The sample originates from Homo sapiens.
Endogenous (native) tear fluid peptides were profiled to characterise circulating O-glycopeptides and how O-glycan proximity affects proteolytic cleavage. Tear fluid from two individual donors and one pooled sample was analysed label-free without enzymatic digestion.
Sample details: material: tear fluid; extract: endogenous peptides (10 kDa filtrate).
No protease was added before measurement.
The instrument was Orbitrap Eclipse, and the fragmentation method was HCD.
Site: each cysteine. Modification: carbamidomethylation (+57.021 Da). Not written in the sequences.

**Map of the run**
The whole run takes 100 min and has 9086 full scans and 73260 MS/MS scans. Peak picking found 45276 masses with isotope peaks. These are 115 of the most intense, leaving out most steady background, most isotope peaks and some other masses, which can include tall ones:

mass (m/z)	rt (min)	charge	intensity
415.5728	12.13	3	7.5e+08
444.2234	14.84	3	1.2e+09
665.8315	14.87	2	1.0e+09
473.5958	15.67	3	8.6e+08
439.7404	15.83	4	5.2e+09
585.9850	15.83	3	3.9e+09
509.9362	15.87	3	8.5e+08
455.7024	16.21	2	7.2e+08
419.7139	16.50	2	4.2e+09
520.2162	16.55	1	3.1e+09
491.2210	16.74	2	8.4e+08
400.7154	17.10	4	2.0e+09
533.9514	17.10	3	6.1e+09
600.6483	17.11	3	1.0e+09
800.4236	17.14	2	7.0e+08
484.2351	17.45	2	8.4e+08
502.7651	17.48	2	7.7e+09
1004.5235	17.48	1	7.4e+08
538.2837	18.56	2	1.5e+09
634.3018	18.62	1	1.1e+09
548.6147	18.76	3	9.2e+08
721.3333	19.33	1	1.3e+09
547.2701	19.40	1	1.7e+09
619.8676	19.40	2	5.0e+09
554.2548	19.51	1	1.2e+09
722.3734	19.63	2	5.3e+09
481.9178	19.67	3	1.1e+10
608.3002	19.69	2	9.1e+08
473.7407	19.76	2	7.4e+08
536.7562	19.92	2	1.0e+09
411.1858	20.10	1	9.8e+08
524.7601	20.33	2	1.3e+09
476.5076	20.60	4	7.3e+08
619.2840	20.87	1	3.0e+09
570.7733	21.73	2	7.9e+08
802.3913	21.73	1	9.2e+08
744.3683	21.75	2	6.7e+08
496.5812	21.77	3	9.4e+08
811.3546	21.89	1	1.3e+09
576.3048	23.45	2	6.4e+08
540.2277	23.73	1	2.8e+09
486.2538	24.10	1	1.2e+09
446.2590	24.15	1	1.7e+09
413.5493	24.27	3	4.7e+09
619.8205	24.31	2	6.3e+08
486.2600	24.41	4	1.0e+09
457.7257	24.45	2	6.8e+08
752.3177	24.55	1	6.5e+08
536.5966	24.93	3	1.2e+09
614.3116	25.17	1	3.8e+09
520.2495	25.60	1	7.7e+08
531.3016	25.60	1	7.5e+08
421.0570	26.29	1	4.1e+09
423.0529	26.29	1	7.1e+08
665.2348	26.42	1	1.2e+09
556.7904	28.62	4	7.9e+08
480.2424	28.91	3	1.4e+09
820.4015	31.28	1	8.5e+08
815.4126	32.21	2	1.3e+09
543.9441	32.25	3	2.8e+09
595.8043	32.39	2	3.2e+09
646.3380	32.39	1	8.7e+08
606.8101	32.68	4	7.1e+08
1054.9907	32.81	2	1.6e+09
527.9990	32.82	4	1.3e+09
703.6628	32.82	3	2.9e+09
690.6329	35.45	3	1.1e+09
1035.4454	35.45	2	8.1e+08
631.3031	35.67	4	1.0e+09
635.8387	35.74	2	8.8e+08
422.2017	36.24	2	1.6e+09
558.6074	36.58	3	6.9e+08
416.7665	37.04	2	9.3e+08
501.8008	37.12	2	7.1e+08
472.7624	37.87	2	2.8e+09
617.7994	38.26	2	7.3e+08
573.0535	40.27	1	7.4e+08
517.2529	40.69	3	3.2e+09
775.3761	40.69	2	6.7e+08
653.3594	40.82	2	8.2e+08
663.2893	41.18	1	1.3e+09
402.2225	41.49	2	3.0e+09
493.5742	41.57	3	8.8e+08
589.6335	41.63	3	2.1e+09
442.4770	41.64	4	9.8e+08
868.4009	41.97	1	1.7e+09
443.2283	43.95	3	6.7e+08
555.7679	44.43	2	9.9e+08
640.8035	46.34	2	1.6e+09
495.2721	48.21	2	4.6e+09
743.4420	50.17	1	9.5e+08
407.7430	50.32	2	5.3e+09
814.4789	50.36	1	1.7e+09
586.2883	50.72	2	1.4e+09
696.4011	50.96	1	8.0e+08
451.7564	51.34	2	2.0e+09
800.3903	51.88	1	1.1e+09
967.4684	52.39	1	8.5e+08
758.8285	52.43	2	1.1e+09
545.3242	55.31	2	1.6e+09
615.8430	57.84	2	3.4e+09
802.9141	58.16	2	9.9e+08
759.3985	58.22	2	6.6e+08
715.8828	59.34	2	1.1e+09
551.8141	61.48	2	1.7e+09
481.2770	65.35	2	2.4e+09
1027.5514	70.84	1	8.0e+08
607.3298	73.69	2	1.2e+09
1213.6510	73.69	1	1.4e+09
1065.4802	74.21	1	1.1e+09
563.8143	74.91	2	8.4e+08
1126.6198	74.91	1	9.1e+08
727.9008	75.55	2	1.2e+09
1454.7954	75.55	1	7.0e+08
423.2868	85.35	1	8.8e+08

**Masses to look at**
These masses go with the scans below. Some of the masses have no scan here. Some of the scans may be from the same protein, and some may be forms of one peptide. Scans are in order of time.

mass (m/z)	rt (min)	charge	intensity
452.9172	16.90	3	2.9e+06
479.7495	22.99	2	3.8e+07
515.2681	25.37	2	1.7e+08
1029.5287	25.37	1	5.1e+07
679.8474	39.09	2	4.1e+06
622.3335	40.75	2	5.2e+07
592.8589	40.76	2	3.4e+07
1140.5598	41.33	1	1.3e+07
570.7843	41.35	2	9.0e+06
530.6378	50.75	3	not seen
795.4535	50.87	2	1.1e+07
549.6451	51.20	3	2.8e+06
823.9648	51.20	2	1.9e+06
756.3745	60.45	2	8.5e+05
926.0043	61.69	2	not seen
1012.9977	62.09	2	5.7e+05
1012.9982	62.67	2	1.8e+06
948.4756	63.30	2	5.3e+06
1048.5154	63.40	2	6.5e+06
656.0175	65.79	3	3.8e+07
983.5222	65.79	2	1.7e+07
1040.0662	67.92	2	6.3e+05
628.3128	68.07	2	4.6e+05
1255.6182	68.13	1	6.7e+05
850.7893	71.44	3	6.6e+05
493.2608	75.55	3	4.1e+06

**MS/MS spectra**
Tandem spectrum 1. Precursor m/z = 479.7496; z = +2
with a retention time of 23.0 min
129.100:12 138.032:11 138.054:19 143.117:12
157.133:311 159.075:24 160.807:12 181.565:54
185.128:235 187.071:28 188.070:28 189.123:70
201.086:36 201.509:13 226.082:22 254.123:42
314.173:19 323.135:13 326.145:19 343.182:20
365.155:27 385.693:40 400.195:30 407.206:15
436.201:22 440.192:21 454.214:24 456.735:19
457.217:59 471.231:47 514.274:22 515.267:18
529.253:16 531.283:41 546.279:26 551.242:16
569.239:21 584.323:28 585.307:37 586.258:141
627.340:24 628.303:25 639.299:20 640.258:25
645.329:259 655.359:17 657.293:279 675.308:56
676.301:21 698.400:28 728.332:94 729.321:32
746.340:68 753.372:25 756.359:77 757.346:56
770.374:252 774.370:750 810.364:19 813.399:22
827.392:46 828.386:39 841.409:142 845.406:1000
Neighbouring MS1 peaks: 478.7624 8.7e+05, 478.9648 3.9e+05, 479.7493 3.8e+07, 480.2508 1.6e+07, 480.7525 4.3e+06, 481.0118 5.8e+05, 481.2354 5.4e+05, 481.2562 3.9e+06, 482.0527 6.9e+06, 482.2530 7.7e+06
Ion assignments:
  189.12 y2
  531.28 y5
  645.33 y6
  774.37 y7
  845.41 y8
  185.13 b2
  314.17 b3
  584.32 b5
  655.36 b6
  770.37 b7
  385.69 b7 2+
  841.41 b8
  628.30 y6-NH3
  756.36 y7-H2O
  757.35 y7-NH3
  827.39 y8-H2O
  828.39 y8-NH3
  157.13 a2
  471.23 prec-NH3 2+
  159.08 AD-CO internal
  187.07 AD internal
  201.09 AE internal
  400.20 ENR internal
Plausible peptides: {"IAENRADAV": "near certain"}
Source protein: Lactotransferrin (LTF, P02788)

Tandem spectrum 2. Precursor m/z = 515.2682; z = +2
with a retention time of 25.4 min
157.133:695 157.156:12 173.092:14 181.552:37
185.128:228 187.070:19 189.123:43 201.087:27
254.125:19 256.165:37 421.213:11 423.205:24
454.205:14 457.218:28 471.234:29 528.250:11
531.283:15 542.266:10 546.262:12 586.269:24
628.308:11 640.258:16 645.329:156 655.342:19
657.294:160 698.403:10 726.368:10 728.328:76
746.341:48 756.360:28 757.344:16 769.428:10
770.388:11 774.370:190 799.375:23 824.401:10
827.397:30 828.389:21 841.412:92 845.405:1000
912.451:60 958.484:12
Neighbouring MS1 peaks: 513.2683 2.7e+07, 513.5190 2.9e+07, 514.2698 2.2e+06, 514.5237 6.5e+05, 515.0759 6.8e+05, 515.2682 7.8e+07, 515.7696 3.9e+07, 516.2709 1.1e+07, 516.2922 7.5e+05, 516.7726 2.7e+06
Against scan 1, the neutral mass is about 71.04 Da heavier. Recurring here: scan 1's y2, y5, y6, y7 and y8. Shifted by that mass, divided by the ion's charge: scan 1's b2 to 256.17 (b3 here), b7 to 841.41 (b8 here), b7 2+ to 421.21 (b8 2+ here), b8 to 912.45 (b9 here).
Ion assignments:
  189.12 y2
  531.28 y5
  645.33 y6
  774.37 y7
  845.41 y8
  423.21 y8 2+
  958.48 y9
  185.13 b2
  256.17 b3
  655.34 b6
  841.41 b8
  421.21 b8 2+
  912.45 b9
  628.31 y6-NH3
  756.36 y7-H2O
  757.34 y7-NH3
  827.40 y8-H2O
  828.39 y8-NH3
  471.23 y9-NH3 2+
  824.40 b8-NH3
  157.13 a2
  173.09 AE-CO internal
  187.07 AD internal
  201.09 AE internal
Plausible peptides: {"AIAENRADAV": "near certain"}
Source protein: Lactotransferrin (LTF, P02788)

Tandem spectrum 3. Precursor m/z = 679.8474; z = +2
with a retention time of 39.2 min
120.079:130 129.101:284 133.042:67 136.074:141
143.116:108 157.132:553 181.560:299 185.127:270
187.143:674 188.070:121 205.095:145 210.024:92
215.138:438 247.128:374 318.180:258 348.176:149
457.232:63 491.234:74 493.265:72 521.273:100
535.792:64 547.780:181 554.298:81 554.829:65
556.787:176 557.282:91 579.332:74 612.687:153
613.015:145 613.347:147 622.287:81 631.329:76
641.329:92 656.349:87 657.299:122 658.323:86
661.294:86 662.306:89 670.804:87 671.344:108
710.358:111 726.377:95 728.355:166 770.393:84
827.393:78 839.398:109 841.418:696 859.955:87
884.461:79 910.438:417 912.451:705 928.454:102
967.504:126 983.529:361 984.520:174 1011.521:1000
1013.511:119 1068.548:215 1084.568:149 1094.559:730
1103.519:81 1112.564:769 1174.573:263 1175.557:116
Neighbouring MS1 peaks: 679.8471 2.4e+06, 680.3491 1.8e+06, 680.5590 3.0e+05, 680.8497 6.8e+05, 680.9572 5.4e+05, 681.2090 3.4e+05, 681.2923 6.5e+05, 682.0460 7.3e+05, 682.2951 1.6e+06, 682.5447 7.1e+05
Relative to scan 2, the neutral mass is about 329.16 Da heavier. Recurring here: scan 2's b2, b8 and b9. Shifted by that mass: scan 2's y7 to 1103.52 (y10 here), y8 to 1174.57 (y11 here).
Ion assignments:
  247.13 y2
  348.18 y3
  1103.52 y10
  1174.57 y11
  185.13 b2
  726.38 b7
  841.42 b8
  912.45 b9
  1011.52 b10
  1112.56 b11
  556.79 b11 2+
  1094.56 b11-H2O
  547.78 b11-H2O 2+
  157.13 a2
  884.46 a9
  983.53 a10
  1084.57 a11
  671.34 prec-NH3 2+
  187.14 TL-CO internal
  215.14 TL internal
Plausible peptides: {"AIAENRADAVTLD": "near certain"}
Source protein: Lactotransferrin (LTF, P02788)

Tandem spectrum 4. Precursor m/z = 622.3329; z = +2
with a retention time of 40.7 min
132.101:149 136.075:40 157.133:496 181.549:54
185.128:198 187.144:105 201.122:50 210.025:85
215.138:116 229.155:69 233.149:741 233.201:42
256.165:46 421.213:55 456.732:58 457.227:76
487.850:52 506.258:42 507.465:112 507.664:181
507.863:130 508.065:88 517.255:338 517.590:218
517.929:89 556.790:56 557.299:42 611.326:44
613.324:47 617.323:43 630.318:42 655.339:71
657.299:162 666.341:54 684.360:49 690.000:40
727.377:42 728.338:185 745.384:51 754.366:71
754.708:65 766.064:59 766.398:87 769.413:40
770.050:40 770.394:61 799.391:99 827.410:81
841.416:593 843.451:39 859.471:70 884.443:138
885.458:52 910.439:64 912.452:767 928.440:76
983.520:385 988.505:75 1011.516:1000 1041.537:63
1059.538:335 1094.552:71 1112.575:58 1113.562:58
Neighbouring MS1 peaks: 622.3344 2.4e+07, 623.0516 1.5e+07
Compared with scan 3, the neutral mass is about 115.03 Da lighter. The peaks in common include that scan's b2, b8, b9, b10, b11 and b11 2+. Moved by the same mass: scan 3's y2 to 132.10 (y1 here), y3 to 233.15 (y2 here), y10 to 988.51 (y9 here), y11 to 1059.54 (y10 here).
Ion assignments:
  132.10 y1
  233.15 y2
  859.47 y8
  988.51 y9
  1059.54 y10
  185.13 b2
  256.17 b3
  841.42 b8
  421.21 b8 2+
  912.45 b9
  456.73 b9 2+
  1011.52 b10
  506.26 b10 2+
  1112.58 b11
  556.79 b11 2+
  215.14 y2-H2O
  1041.54 y10-H2O
  1094.55 b11-H2O
  157.13 a2
  983.52 a10
  613.32 prec-H2O 2+
  201.12 VT internal
Plausible peptides: {"AIAENRADAVTL": "near certain"}
Source protein: Lactotransferrin (LTF, P02788)

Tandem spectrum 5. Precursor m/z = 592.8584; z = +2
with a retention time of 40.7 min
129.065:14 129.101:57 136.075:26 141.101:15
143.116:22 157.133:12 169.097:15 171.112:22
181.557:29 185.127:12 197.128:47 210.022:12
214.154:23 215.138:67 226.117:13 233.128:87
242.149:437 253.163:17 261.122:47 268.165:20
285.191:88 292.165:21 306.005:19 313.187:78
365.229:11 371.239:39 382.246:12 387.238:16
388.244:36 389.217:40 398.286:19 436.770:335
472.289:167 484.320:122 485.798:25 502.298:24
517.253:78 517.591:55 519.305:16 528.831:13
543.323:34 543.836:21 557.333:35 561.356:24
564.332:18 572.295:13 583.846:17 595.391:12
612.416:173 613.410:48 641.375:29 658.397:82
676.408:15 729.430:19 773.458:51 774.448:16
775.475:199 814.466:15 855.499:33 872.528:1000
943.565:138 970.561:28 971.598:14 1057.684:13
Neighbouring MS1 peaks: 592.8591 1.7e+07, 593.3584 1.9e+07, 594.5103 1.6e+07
Ion assignments:
  215.14 y2
  371.24 y3
  484.32 y4
  612.42 y5
  775.48 y6
  388.24 y6 2+
  872.53 y7
  436.77 y7 2+
  943.57 y8
  472.29 y8 2+
  528.83 y9 2+
  557.33 y10 2+
  129.07 b2
  242.15 b3
  313.19 b4
  485.80 b9 2+
  197.13 y2-H2O
  595.39 y5-NH3
  855.50 y7-NH3
  214.15 a3
  285.19 a4
  583.85 prec-H2O 2+
  141.10 AP-CO internal
  143.12 GL-CO internal
  157.13 LA-CO internal
  169.10 AP internal
  171.11 GL internal
  185.13 LA internal
  233.13 PY-CO internal
  261.12 PY internal
  292.17 YK internal
  389.22 PYK internal
  398.29 KLR internal
  502.30 PYKL internal
  658.40 PYKLR internal
  136.08 Imm-Y
Plausible peptides: {"AGLAPYKLRPV": "near certain"}
Source protein: Lactotransferrin (LTF, P02788)

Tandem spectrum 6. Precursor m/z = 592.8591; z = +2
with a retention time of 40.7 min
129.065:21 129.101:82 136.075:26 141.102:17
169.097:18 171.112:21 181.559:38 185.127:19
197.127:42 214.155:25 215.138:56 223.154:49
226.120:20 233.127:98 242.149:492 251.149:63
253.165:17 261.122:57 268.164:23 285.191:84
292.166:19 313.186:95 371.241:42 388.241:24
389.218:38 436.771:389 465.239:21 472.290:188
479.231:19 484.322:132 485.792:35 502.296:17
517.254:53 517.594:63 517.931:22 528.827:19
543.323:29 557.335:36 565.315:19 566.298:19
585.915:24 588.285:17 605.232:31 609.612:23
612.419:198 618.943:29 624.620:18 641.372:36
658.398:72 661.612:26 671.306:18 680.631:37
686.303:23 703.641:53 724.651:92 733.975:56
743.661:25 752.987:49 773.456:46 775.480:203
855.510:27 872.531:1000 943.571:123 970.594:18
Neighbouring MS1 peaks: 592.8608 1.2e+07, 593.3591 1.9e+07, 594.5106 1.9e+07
Same precursor as scan 5 and at about the same time. The peaks in common include that scan's y6, y6 2+, y7, y7 2+, y8, y8 2+, y9 2+ and y10 2+.
Ion assignments:
  215.14 y2
  371.24 y3
  484.32 y4
  612.42 y5
  775.48 y6
  388.24 y6 2+
  872.53 y7
  436.77 y7 2+
  943.57 y8
  472.29 y8 2+
  528.83 y9 2+
  557.34 y10 2+
  129.07 b2
  242.15 b3
  313.19 b4
  970.59 b9
  485.79 b9 2+
  197.13 y2-H2O
  855.51 y7-NH3
  214.16 a3
  285.19 a4
  141.10 AP-CO internal
  169.10 AP internal
  171.11 GL internal
  185.13 LA internal
  233.13 PY-CO internal
  261.12 PY internal
  292.17 YK internal
  389.22 PYK internal
  658.40 PYKLR internal
  136.08 Imm-Y
Plausible peptides: {"AGLAPYKLRPV": "near certain"}
Source protein: Lactotransferrin (LTF, P02788)

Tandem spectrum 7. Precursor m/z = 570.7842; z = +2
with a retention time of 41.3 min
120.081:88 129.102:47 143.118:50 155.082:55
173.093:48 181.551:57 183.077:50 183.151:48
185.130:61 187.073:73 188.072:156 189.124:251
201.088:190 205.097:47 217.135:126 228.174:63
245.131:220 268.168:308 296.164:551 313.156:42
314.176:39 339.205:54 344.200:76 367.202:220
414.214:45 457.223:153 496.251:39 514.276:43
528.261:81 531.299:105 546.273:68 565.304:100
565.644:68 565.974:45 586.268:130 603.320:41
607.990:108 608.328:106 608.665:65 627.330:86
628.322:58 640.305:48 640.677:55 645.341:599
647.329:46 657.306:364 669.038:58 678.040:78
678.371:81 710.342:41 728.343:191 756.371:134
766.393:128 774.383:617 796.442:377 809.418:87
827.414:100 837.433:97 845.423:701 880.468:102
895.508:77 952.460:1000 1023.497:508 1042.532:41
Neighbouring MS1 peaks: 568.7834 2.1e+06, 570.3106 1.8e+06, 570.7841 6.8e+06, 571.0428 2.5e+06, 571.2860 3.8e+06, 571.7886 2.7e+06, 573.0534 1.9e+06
Relative to scan 2, this peptide measures about 111.03 Da heavier. Shared peaks include that scan's y2, y6, y7 and y8. Moved by the same mass: scan 2's b2 to 296.16 (b3 here), b3 to 367.20 (b4 here), b8 to 952.46 (b9 here), b9 to 1023.50 (b10 here).
Ion assignments:
  189.12 y2
  531.30 y5
  645.34 y6
  774.38 y7
  845.42 y8
  183.08 b2
  296.16 b3
  367.20 b4
  496.25 b5
  766.39 b7
  837.43 b8
  952.46 b9
  1023.50 b10
  627.33 y6-H2O
  756.37 y7-H2O
  827.41 y8-H2O
  155.08 a2
  268.17 a3
  339.21 a4
  173.09 AE-CO internal
  185.13 AI internal
  187.07 AD internal
  201.09 AE internal
  314.18 IAE internal
  414.21 RADA internal
  457.22 NRAD internal
Plausible peptides: {"[Gln->pyro-Glu]-QAIAENRADAV": "near certain"}
Source protein: Lactotransferrin (LTF, P02788)

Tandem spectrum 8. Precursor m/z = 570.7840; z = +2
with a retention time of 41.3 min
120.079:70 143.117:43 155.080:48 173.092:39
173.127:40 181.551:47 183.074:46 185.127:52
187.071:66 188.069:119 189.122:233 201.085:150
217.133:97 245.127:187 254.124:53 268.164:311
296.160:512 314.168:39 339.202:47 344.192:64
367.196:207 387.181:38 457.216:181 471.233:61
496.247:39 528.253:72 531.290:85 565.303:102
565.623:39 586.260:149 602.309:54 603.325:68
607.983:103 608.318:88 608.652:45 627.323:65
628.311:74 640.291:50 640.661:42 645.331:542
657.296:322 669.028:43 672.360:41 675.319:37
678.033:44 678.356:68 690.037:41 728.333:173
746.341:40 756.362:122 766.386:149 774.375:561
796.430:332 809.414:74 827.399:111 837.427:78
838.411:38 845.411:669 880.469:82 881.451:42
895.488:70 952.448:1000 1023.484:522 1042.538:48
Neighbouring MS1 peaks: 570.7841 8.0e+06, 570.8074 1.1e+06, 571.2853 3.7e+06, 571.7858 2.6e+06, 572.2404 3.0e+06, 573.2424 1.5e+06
The same precursor as scan 7 and at about the same time. Recurring here: that scan's b8, b9, b10, y2, y5, y6, y7 and y8.
Ion assignments:
  189.12 y2
  531.29 y5
  645.33 y6
  774.38 y7
  845.41 y8
  183.07 b2
  296.16 b3
  367.20 b4
  496.25 b5
  766.39 b7
  837.43 b8
  952.45 b9
  1023.48 b10
  627.32 y6-H2O
  628.31 y6-NH3
  314.17 y6-H2O 2+
  756.36 y7-H2O
  827.40 y8-H2O
  471.23 y9-NH3 2+
  155.08 a2
  268.16 a3
  339.20 a4
  173.09 AE-CO internal
  185.13 AI internal
  187.07 AD internal
  201.09 AE internal
  457.22 NRAD internal
Plausible peptides: {"[Gln->pyro-Glu]-QAIAENRADAV": "near certain"}
Source protein: Lactotransferrin (LTF, P02788)

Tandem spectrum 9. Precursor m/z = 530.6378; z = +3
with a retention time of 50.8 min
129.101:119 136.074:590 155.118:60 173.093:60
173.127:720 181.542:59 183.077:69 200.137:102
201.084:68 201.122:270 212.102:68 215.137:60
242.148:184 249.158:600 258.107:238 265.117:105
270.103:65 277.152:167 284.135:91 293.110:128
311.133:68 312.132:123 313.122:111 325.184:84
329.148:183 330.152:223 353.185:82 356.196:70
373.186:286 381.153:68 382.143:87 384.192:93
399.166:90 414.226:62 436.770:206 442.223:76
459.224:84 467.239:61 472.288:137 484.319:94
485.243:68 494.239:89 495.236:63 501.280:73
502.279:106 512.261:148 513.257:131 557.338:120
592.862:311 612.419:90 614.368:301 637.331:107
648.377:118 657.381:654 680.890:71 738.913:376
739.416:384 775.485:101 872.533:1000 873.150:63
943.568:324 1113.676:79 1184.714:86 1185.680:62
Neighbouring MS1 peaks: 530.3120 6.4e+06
Against scan 6, the neutral mass is about 405.19 Da heavier. Recurring here: that scan's y4, y5, y6, y7, y7 2+, y8, y8 2+ and y10 2+.
Ion assignments:
  215.14 y2
  484.32 y4
  612.42 y5
  775.49 y6
  872.53 y7
  436.77 y7 2+
  943.57 y8
  472.29 y8 2+
  1113.68 y10
  557.34 y10 2+
  1184.71 y11
  592.86 y11 2+
  657.38 y12 2+
  738.91 y13 2+
  277.15 b2
  648.38 y12-H2O 2+
  459.22 b4-H2O
  249.16 a2
  242.15 AGL internal
  258.11 EAG internal
  265.12 YE-CO internal
  293.11 YE internal
  136.07 Imm-Y
  739.42 y13 2+ isotope
Plausible peptides: {"IYEAGLAPYKLRPV": "near certain"}
Source protein: Lactotransferrin (LTF, P02788)

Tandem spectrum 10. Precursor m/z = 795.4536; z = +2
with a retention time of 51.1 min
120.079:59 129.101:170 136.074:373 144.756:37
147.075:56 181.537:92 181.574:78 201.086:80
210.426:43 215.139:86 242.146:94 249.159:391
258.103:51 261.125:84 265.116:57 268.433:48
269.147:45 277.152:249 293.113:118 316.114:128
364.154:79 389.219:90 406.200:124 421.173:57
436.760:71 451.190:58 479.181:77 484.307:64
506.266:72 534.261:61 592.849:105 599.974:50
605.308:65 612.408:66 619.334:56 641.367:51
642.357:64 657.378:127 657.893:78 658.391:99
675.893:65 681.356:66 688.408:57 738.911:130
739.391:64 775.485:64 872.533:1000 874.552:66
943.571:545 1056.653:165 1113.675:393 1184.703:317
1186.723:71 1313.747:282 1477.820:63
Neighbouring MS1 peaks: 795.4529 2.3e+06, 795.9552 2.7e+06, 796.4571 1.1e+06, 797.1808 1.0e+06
The same neutral mass as scan 9, in a different charge state and at about the same time. Shared peaks include scan 9's y5, y6, y7, y8, y10, y11, y12 2+ and y13 2+.
Ion assignments:
  215.14 y2
  612.41 y5
  775.49 y6
  872.53 y7
  943.57 y8
  1056.65 y9
  1113.68 y10
  1184.70 y11
  1313.75 y12
  657.38 y12 2+
  738.91 y13 2+
  277.15 b2
  406.20 b3
  534.26 b5
  249.16 a2
  201.09 EA internal
  261.13 PY internal
  265.12 YE-CO internal
  293.11 YE internal
  389.22 PYK internal
  421.17 YEAG internal
  136.07 Imm-Y
Plausible peptides: {"IYEAGLAPYKLRPV": "near certain"}
Source protein: Lactotransferrin (LTF, P02788)

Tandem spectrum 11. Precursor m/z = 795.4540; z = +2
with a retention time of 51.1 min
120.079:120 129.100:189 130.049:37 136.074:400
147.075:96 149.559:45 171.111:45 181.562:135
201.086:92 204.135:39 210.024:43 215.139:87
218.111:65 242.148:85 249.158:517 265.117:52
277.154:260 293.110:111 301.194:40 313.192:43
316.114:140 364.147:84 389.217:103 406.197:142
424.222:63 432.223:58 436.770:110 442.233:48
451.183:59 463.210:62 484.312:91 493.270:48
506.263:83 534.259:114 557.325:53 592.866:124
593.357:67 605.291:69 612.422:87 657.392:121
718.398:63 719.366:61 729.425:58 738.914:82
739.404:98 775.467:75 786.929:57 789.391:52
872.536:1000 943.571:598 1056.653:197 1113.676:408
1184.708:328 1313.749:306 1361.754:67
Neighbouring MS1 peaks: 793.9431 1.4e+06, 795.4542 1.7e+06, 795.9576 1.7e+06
Same precursor as scan 10 and at about the same time. Shared peaks include scan 10's y7, y8, y9, y10, y11, y12, y12 2+ and y13 2+.
Ion assignments:
  215.14 y2
  612.42 y5
  775.47 y6
  872.54 y7
  436.77 y7 2+
  943.57 y8
  1056.65 y9
  1113.68 y10
  1184.71 y11
  592.87 y11 2+
  1313.75 y12
  657.39 y12 2+
  738.91 y13 2+
  277.15 b2
  406.20 b3
  534.26 b5
  249.16 a2
  506.26 a5
  786.93 prec-NH3 2+
  171.11 GL internal
  201.09 EA internal
  242.15 AGL internal
  265.12 YE-CO internal
  293.11 YE internal
  364.15 YEA internal
  389.22 PYK internal
  136.07 Imm-Y
Plausible peptides: {"IYEAGLAPYKLRPV": "near certain"}
Source protein: Lactotransferrin (LTF, P02788)

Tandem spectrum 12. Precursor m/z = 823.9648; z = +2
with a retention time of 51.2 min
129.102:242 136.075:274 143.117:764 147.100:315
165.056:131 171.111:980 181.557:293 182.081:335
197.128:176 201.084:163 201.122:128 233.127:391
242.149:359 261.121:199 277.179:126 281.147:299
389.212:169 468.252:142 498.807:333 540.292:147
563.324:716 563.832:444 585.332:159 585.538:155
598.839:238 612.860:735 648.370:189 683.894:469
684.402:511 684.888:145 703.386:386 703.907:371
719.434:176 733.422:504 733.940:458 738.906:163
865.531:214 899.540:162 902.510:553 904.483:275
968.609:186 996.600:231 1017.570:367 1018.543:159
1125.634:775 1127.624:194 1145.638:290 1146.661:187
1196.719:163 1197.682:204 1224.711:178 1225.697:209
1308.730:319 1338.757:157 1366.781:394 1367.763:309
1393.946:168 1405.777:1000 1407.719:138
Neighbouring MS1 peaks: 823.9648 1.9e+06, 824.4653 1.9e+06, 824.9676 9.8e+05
Ion assignments:
  182.08 y1
  281.15 y2
  904.48 y8
  1017.57 y9
  1308.73 y11
  1405.78 y12
  703.39 y12 2+
  738.91 y13 2+
  171.11 b2
  242.15 b3
  899.54 b8
  996.60 b9
  498.81 b9 2+
  1366.78 b13
  683.89 b13 2+
  733.42 b14 2+
  143.12 a2
  197.13 PV internal
  233.13 PY-CO internal
  261.12 PY internal
  136.08 Imm-Y
  684.40 b13 2+ isotope
Plausible peptides: {"GLAPYKLRPVAAEVY": "near certain"}
Source protein: Lactotransferrin (LTF, P02788)

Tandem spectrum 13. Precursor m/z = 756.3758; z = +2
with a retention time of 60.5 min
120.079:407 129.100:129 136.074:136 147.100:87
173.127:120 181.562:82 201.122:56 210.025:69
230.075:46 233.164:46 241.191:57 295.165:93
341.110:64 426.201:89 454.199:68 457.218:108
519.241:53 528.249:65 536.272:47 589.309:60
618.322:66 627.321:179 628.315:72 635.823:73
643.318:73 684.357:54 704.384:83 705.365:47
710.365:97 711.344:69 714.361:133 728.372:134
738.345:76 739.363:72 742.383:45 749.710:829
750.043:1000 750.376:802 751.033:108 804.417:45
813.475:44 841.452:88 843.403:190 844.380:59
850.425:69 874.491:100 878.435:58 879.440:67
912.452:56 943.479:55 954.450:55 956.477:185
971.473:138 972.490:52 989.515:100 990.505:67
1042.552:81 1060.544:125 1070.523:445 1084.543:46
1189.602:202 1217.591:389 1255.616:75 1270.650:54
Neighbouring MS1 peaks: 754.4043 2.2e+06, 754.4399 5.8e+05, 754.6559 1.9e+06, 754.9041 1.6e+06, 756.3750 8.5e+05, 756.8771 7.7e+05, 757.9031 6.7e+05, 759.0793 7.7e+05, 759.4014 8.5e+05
Ion assignments:
  295.17 y2
  457.22 b4
  528.25 b5
  627.32 b6
  728.37 b7
  841.45 b8
  956.48 b9
  1070.52 b11
  1217.59 b12
  710.37 b7-H2O
  711.34 b7-NH3
  1189.60 a12
  120.08 Imm-F
  136.07 Imm-Y
Plausible peptides: {"NRADAVTLDGGFIY": "near certain"}
Source protein: Lactotransferrin (LTF, P02788)

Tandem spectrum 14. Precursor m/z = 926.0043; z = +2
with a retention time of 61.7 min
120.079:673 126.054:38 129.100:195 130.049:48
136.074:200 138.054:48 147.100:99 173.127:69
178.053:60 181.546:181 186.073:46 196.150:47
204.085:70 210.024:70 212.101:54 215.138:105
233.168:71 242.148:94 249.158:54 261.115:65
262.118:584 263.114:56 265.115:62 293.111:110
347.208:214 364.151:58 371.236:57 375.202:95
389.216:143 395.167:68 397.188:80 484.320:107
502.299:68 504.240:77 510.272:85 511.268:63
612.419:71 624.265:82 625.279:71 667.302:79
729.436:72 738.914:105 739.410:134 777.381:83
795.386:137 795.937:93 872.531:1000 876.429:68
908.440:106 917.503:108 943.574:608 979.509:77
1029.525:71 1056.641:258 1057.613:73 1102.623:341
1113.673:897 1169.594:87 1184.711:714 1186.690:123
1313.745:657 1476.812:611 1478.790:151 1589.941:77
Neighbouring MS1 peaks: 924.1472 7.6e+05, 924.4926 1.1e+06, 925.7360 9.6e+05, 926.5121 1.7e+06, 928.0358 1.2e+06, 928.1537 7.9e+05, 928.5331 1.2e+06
Against scan 11, the neutral mass is about 261.10 Da heavier. Shared peaks include that scan's y5, y7, y8, y9, y10, y11, y12 and y13 2+. Shifted by that mass: that scan's b3 to 667.30 (b6 here).
Ion assignments:
  215.14 y2
  371.24 y3
  484.32 y4
  612.42 y5
  872.53 y7
  943.57 y8
  1056.64 y9
  1113.67 y10
  1184.71 y11
  1313.75 y12
  1476.81 y13
  738.91 y13 2+
  262.12 b3
  375.20 b4
  667.30 b6
  908.44 b9
  347.21 a4
  917.50 prec-NH3 2+
  242.15 AGL internal
  265.12 YE-CO internal
  293.11 YE internal
  364.15 YEA internal
  389.22 PYK internal
  502.30 PYKL internal
  120.08 Imm-F
  136.07 Imm-Y
  739.41 y13 2+ isotope
Plausible peptides: {"GGFIYEAGLAPYKLRPV": "very likely"}
Source protein: Lactotransferrin (LTF, P02788)

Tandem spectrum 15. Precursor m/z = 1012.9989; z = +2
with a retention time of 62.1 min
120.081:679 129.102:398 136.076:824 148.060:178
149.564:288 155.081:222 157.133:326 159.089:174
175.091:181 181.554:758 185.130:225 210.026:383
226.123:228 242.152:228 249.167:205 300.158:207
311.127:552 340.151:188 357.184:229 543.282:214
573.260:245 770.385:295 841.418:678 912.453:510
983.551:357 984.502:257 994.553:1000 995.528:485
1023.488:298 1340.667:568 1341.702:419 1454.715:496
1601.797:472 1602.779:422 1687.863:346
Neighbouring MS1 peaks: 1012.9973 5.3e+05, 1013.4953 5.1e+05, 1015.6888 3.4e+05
Relative to scan 3, the neutral mass is about 666.30 Da heavier. The peaks in common include that scan's b2, b8 and b9.
Ion assignments:
  148.06 y1
  311.13 y2
  185.13 b2
  841.42 b8
  912.45 b9
  1340.67 b13
  1454.72 b15
  1601.80 b16
  157.13 a2
  120.08 Imm-F
  136.08 Imm-Y
Plausible peptides: {"AIAENRADAVTLDGGFIYE": "very likely"}
Source protein: Lactotransferrin (LTF, P02788)

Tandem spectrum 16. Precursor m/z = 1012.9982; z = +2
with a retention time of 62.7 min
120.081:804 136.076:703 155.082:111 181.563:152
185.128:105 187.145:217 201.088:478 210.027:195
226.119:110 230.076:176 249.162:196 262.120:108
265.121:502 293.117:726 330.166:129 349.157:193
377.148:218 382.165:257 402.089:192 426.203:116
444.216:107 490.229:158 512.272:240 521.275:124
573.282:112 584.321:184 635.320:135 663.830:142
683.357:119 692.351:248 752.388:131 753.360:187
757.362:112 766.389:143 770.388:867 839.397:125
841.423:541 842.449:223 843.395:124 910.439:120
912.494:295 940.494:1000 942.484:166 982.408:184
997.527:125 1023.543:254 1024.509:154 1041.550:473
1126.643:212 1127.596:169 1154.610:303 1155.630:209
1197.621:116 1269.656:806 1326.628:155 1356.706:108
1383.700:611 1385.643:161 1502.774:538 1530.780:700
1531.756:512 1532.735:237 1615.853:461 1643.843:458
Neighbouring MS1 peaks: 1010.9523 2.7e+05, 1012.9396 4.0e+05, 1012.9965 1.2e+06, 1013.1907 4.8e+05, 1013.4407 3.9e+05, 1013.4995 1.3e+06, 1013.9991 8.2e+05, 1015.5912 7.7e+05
Relative to scan 1, the neutral mass is about 1066.50 Da heavier. The peaks in common include that scan's b2, b5, b7 and b8.
Ion assignments:
  382.17 y3
  185.13 b2
  584.32 b5
  770.39 b7
  841.42 b8
  940.49 b9
  1041.55 b10
  521.28 b10 2+
  1154.61 b11
  1269.66 b12
  1383.70 b14
  692.35 b14 2+
  1530.78 b15
  1643.84 b16
  201.09 y2-H2O
  752.39 b7-H2O
  753.36 b7-NH3
  1023.54 b10-H2O
  1024.51 b10-NH3
  512.27 b10-H2O 2+
  683.36 b14-H2O 2+
  757.36 b15-NH3 2+
  912.49 a9
  1502.77 a15
  1615.85 a16
  262.12 GGF internal
  265.12 YE-CO internal
  293.12 YE internal
  377.15 DGGF internal
  120.08 Imm-F
  136.08 Imm-Y
Plausible peptides: {"IAENRADAVTLDGGFIYEA": "near certain"}
Source protein: Lactotransferrin (LTF, P02788)

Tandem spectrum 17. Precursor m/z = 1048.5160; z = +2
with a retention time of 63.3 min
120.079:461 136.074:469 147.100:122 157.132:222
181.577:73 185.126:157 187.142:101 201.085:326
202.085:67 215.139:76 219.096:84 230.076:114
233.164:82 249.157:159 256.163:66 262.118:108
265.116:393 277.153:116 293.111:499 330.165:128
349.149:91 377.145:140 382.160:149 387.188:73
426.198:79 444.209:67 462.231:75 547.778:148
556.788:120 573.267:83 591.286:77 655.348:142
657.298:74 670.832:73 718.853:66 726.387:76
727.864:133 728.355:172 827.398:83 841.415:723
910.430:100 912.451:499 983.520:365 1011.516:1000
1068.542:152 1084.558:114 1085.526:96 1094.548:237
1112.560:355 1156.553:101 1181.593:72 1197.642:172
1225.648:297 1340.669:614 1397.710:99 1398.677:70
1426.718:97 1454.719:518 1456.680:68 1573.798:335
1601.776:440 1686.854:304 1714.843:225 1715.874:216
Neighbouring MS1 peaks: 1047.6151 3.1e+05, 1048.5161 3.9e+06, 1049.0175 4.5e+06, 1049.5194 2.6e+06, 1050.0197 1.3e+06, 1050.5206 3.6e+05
Relative to scan 15, this peptide measures about 71.03 Da heavier. Recurring here: that scan's b2, b8, b9, b13, b15 and b16. Moved by the same mass: that scan's y1 to 219.10 (y2 here), y2 to 382.16 (y3 here).
Ion assignments:
  219.10 y2
  382.16 y3
  1085.53 y10
  185.13 b2
  256.16 b3
  655.35 b6
  726.39 b7
  841.42 b8
  912.45 b9
  1011.52 b10
  1112.56 b11
  556.79 b11 2+
  1225.65 b12
  1340.67 b13
  670.83 b13 2+
  1397.71 b14
  1454.72 b15
  727.86 b15 2+
  1601.78 b16
  1714.84 b17
  201.09 y2-H2O
  1094.55 b11-H2O
  547.78 b11-H2O 2+
  718.85 b15-H2O 2+
  157.13 a2
  983.52 a10
  1426.72 a15
  1573.80 a16
  187.14 TL-CO internal
  215.14 TL internal
  230.08 DGG internal
  249.16 IY-CO internal
  262.12 GGF internal
  265.12 YE-CO internal
  277.15 IY internal
  293.11 YE internal
  330.17 TLD internal
  377.15 DGGF internal
  387.19 DAVT internal
  120.08 Imm-F
  136.07 Imm-Y
Plausible peptides: {"AIAENRADAVTLDGGFIYEA": "near certain"}
Source protein: Lactotransferrin (LTF, P02788)

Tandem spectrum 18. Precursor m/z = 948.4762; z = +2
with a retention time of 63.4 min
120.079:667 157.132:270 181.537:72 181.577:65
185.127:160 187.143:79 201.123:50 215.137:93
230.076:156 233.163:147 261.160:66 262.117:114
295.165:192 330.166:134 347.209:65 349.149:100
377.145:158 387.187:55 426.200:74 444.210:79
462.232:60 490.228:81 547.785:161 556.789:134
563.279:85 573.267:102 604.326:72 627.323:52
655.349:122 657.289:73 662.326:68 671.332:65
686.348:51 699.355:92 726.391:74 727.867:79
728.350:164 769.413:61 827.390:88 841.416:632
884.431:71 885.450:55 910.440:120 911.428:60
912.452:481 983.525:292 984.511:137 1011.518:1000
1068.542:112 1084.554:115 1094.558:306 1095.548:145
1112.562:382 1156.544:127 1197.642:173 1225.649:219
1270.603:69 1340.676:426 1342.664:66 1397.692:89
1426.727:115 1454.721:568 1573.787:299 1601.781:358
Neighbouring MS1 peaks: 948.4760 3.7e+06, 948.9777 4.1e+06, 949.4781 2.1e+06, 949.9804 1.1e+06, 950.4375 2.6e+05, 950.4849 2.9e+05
Compared with scan 15, this peptide measures about 129.05 Da lighter. Shared peaks include scan 15's b2, b8, b9, b13, b15 and b16.
Ion assignments:
  295.17 y2
  984.51 y9
  185.13 b2
  655.35 b6
  726.39 b7
  841.42 b8
  912.45 b9
  1011.52 b10
  1112.56 b11
  556.79 b11 2+
  1225.65 b12
  1340.68 b13
  1397.69 b14
  699.36 b14 2+
  1454.72 b15
  727.87 b15 2+
  1601.78 b16
  1094.56 b11-H2O
  1095.55 b11-NH3
  547.79 b11-H2O 2+
  604.33 b12-H2O 2+
  662.33 b13-NH3 2+
  157.13 a2
  983.53 a10
  1426.73 a15
  1573.79 a16
  187.14 TL-CO internal
  201.12 VT internal
  215.14 TL internal
  230.08 DGG internal
  233.16 FI-CO internal
  261.16 FI internal
  262.12 GGF internal
  330.17 TLD internal
  377.15 DGGF internal
  387.19 DAVT internal
  120.08 Imm-F
Plausible peptides: {"AIAENRADAVTLDGGFIY": "near certain"}
Source protein: Lactotransferrin (LTF, P02788)

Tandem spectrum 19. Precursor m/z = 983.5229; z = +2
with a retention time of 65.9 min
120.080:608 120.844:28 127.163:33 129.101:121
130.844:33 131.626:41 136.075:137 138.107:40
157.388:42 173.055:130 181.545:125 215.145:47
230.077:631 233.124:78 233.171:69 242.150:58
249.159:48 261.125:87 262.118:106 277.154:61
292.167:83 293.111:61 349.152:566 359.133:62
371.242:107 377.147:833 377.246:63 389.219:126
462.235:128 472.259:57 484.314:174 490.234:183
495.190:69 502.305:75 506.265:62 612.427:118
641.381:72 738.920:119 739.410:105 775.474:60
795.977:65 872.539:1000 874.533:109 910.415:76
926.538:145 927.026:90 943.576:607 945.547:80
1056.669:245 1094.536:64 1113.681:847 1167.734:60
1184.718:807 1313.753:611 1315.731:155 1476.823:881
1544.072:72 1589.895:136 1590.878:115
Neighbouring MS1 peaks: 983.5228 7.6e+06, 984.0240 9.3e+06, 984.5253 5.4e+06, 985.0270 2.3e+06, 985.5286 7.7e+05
Against scan 14, the neutral mass is about 115.04 Da heavier. The peaks in common include scan 14's y5, y7, y8, y10, y11, y12, y13 and y13 2+. Shifted by that mass: scan 14's b3 to 377.15 (b4 here), b4 to 490.23 (b5 here).
Ion assignments:
  371.24 y3
  612.43 y5
  775.47 y6
  872.54 y7
  943.58 y8
  1056.67 y9
  1113.68 y10
  1184.72 y11
  1313.75 y12
  1476.82 y13
  738.92 y13 2+
  1589.90 y14
  173.06 b2
  230.08 b3
  377.15 b4
  490.23 b5
  1094.54 b11
  926.54 y8-NH3
  359.13 b4-H2O
  349.15 a4
  462.24 a5
  242.15 AGL internal
  249.16 IY-CO internal
  261.13 PY internal
  262.12 GGF internal
  277.15 IY internal
  292.17 YK internal
  389.22 PYK internal
  502.31 PYKL internal
  120.08 Imm-F
  136.08 Imm-Y
Plausible peptides: {"DGGFIYEAGLAPYKLRPV": "near certain"}
Source protein: Lactotransferrin (LTF, P02788)

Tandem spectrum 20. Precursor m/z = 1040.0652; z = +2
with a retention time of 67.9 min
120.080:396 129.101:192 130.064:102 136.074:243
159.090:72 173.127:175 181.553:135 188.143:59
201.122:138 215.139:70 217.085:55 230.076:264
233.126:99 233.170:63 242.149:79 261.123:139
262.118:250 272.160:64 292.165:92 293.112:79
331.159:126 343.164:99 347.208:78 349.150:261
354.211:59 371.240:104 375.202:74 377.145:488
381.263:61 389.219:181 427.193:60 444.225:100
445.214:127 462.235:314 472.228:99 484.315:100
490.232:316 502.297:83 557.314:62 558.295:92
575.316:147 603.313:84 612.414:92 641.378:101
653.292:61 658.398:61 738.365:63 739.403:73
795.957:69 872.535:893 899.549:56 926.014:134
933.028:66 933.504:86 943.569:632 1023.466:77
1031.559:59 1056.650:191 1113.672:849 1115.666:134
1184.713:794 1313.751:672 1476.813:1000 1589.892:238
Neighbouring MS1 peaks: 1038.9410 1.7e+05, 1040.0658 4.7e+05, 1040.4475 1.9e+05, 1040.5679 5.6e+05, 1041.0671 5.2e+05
Relative to scan 19, this peptide measures about 113.08 Da heavier. The peaks in common include scan 19's y7, y8, y9, y10, y11, y12, y13 and y14. Moved by the same mass: scan 19's b3 to 343.16 (b4 here), b4 to 490.23 (b5 here), b5 to 603.31 (b6 here).
Ion assignments:
  215.14 y2
  371.24 y3
  484.32 y4
  612.41 y5
  872.54 y7
  943.57 y8
  1056.65 y9
  1113.67 y10
  1184.71 y11
  1313.75 y12
  1476.81 y13
  1589.89 y14
  926.01 y17 2+
  343.16 b4
  490.23 b5
  603.31 b6
  1023.47 b10
  354.21 y3-NH3
  201.12 a2
  462.24 a5
  575.32 a6
  1031.56 prec-NH3 2+
  230.08 DGG internal
  233.13 PY-CO internal
  242.15 AGL internal
  261.12 PY internal
  262.12 GGF internal
  292.17 YK internal
  293.11 YE internal
  375.20 GGFI internal
  377.15 DGGF internal
  389.22 PYK internal
  502.30 PYKL internal
  658.40 PYKLR internal
  120.08 Imm-F
  136.07 Imm-Y
Plausible peptides: {"LDGGFIYEAGLAPYKLRPV": "near certain"}
Source protein: Lactotransferrin (LTF, P02788)

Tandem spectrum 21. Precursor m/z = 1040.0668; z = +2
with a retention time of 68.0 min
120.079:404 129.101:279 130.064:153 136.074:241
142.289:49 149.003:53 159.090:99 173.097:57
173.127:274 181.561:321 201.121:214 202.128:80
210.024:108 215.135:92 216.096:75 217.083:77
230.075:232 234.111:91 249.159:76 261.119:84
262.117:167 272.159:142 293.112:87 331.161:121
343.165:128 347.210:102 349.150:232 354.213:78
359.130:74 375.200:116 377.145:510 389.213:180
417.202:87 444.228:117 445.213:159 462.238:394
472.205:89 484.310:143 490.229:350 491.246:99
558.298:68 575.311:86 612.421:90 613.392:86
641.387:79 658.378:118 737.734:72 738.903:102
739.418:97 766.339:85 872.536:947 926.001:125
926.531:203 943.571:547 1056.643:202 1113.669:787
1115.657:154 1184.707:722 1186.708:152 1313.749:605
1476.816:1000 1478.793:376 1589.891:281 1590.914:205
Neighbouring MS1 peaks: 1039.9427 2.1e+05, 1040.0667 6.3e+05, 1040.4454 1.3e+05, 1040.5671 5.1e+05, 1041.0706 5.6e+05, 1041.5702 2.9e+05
The same precursor as scan 20 and at about the same time. Shared peaks include that scan's y8, y9, y10, y11, y12, y13, y14 and y17 2+.
Ion assignments:
  215.14 y2
  612.42 y5
  872.54 y7
  943.57 y8
  1056.64 y9
  1113.67 y10
  1184.71 y11
  1313.75 y12
  1476.82 y13
  738.90 y13 2+
  1589.89 y14
  926.00 y17 2+
  343.17 b4
  490.23 b5
  354.21 y3-NH3
  926.53 y8-NH3
  201.12 a2
  230.08 DGG internal
  262.12 GGF internal
  293.11 YE internal
  375.20 GGFI internal
  377.15 DGGF internal
  389.21 PYK internal
  120.08 Imm-F
  136.07 Imm-Y
Plausible peptides: {"LDGGFIYEAGLAPYKLRPV": "near certain"}
Source protein: Lactotransferrin (LTF, P02788)

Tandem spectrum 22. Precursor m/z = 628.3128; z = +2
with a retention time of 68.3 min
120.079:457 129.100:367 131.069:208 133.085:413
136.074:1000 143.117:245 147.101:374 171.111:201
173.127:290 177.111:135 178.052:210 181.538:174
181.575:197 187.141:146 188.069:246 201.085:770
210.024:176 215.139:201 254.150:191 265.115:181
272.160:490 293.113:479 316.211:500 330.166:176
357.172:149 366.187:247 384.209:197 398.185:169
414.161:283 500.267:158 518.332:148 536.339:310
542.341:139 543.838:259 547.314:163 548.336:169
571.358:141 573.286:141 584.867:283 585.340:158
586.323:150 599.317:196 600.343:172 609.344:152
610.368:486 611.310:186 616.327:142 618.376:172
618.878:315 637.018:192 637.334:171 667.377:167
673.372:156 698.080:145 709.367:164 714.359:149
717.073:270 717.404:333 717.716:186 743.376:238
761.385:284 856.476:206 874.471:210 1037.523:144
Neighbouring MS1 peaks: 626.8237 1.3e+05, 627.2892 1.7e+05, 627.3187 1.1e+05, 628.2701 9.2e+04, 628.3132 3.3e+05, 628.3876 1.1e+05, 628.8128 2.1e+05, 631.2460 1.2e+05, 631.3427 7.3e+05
Against scan 17, the neutral mass is about 840.41 Da lighter. Moved by the same mass: that scan's b10 to 171.11 (b2 here), b11 to 272.16 (b3 here), b13 to 500.27 (b5 here), b16 to 761.39 (b8 here).
Ion assignments:
  171.11 b2
  272.16 b3
  500.27 b5
  761.39 b8
  874.47 b9
  1037.52 b10
  201.09 y2-H2O
  254.15 b3-H2O
  743.38 b8-H2O
  143.12 a2
  330.17 TLD internal
  120.08 Imm-F
  136.07 Imm-Y
Plausible peptides: {"AVTLDGGFIYEA": "near certain"}
Source protein: Lactotransferrin (LTF, P02788)

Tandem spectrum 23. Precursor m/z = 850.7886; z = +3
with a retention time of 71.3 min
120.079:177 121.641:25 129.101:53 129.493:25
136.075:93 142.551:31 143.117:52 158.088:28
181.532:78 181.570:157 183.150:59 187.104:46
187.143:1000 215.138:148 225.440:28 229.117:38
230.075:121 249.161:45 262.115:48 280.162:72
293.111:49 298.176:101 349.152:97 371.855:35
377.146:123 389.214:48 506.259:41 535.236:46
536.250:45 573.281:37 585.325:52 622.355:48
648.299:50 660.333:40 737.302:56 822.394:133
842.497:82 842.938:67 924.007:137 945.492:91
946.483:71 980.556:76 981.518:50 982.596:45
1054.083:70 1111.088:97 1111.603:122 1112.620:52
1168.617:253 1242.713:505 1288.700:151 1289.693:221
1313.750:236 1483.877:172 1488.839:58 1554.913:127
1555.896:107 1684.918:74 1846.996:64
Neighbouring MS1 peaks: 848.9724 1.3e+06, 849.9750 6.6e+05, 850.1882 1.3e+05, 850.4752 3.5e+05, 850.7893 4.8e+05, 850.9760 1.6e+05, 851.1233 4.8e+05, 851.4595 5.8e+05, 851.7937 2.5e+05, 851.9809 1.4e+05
Ion assignments:
  585.33 y6
  982.60 y9
  1242.71 y11
  1313.75 y12
  1483.88 y14
  1554.91 y15
  1847.00 y17
  924.01 y17 2+
  980.56 y18 2+
  1054.08 y19 2+
  1111.09 y21 2+
  1168.62 y22 2+
  215.14 b2
  229.12 y2-H2O
  187.14 a2
  230.08 DGG internal
  293.11 YE internal
  377.15 DGGF internal
  120.08 Imm-F
  136.08 Imm-Y
Plausible peptides: {"TLDGGFIYEAGLAPYKLRPVAAEV": "very likely"}
Source protein: Lactotransferrin (LTF, P02788)

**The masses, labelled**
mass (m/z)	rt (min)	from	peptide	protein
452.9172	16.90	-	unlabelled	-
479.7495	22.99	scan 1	IAENRADAV	LTF
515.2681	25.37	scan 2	AIAENRADAV	LTF
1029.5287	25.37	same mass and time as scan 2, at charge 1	AIAENRADAV	LTF
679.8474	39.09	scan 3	AIAENRADAVTLD	LTF
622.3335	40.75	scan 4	AIAENRADAVTL	LTF
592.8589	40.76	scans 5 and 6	AGLAPYKLRPV	LTF
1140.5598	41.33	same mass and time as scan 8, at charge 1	[Gln->pyro-Glu]-QAIAENRADAV	LTF
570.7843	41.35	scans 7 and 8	[Gln->pyro-Glu]-QAIAENRADAV	LTF
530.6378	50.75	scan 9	IYEAGLAPYKLRPV	LTF
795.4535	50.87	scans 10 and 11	IYEAGLAPYKLRPV	LTF
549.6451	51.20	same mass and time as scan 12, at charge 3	GLAPYKLRPVAAEVY	LTF
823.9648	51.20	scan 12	GLAPYKLRPVAAEVY	LTF
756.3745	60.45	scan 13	NRADAVTLDGGFIY	LTF
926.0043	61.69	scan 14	GGFIYEAGLAPYKLRPV	LTF
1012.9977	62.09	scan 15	AIAENRADAVTLDGGFIYE	LTF
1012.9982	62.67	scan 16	IAENRADAVTLDGGFIYEA	LTF
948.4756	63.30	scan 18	AIAENRADAVTLDGGFIY	LTF
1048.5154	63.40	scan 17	AIAENRADAVTLDGGFIYEA	LTF
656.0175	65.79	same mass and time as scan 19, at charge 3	DGGFIYEAGLAPYKLRPV	LTF
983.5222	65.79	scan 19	DGGFIYEAGLAPYKLRPV	LTF
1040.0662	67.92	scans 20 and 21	LDGGFIYEAGLAPYKLRPV	LTF
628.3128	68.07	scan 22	AVTLDGGFIYEA	LTF
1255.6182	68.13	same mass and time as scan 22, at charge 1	AVTLDGGFIYEA	LTF
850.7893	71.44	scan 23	TLDGGFIYEAGLAPYKLRPVAAEV	LTF
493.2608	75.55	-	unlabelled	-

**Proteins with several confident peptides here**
- Scans 1, 2, 3, 4, 5, 6, 7, 8, 9, 10, 11, 12, 13, 14, 15, 16, 17, 18, 19, 20, 21, 22 and 23: 18 peptides of Lactotransferrin (LTF, P02788). These scans cover residues 66-101 of its 710 residues.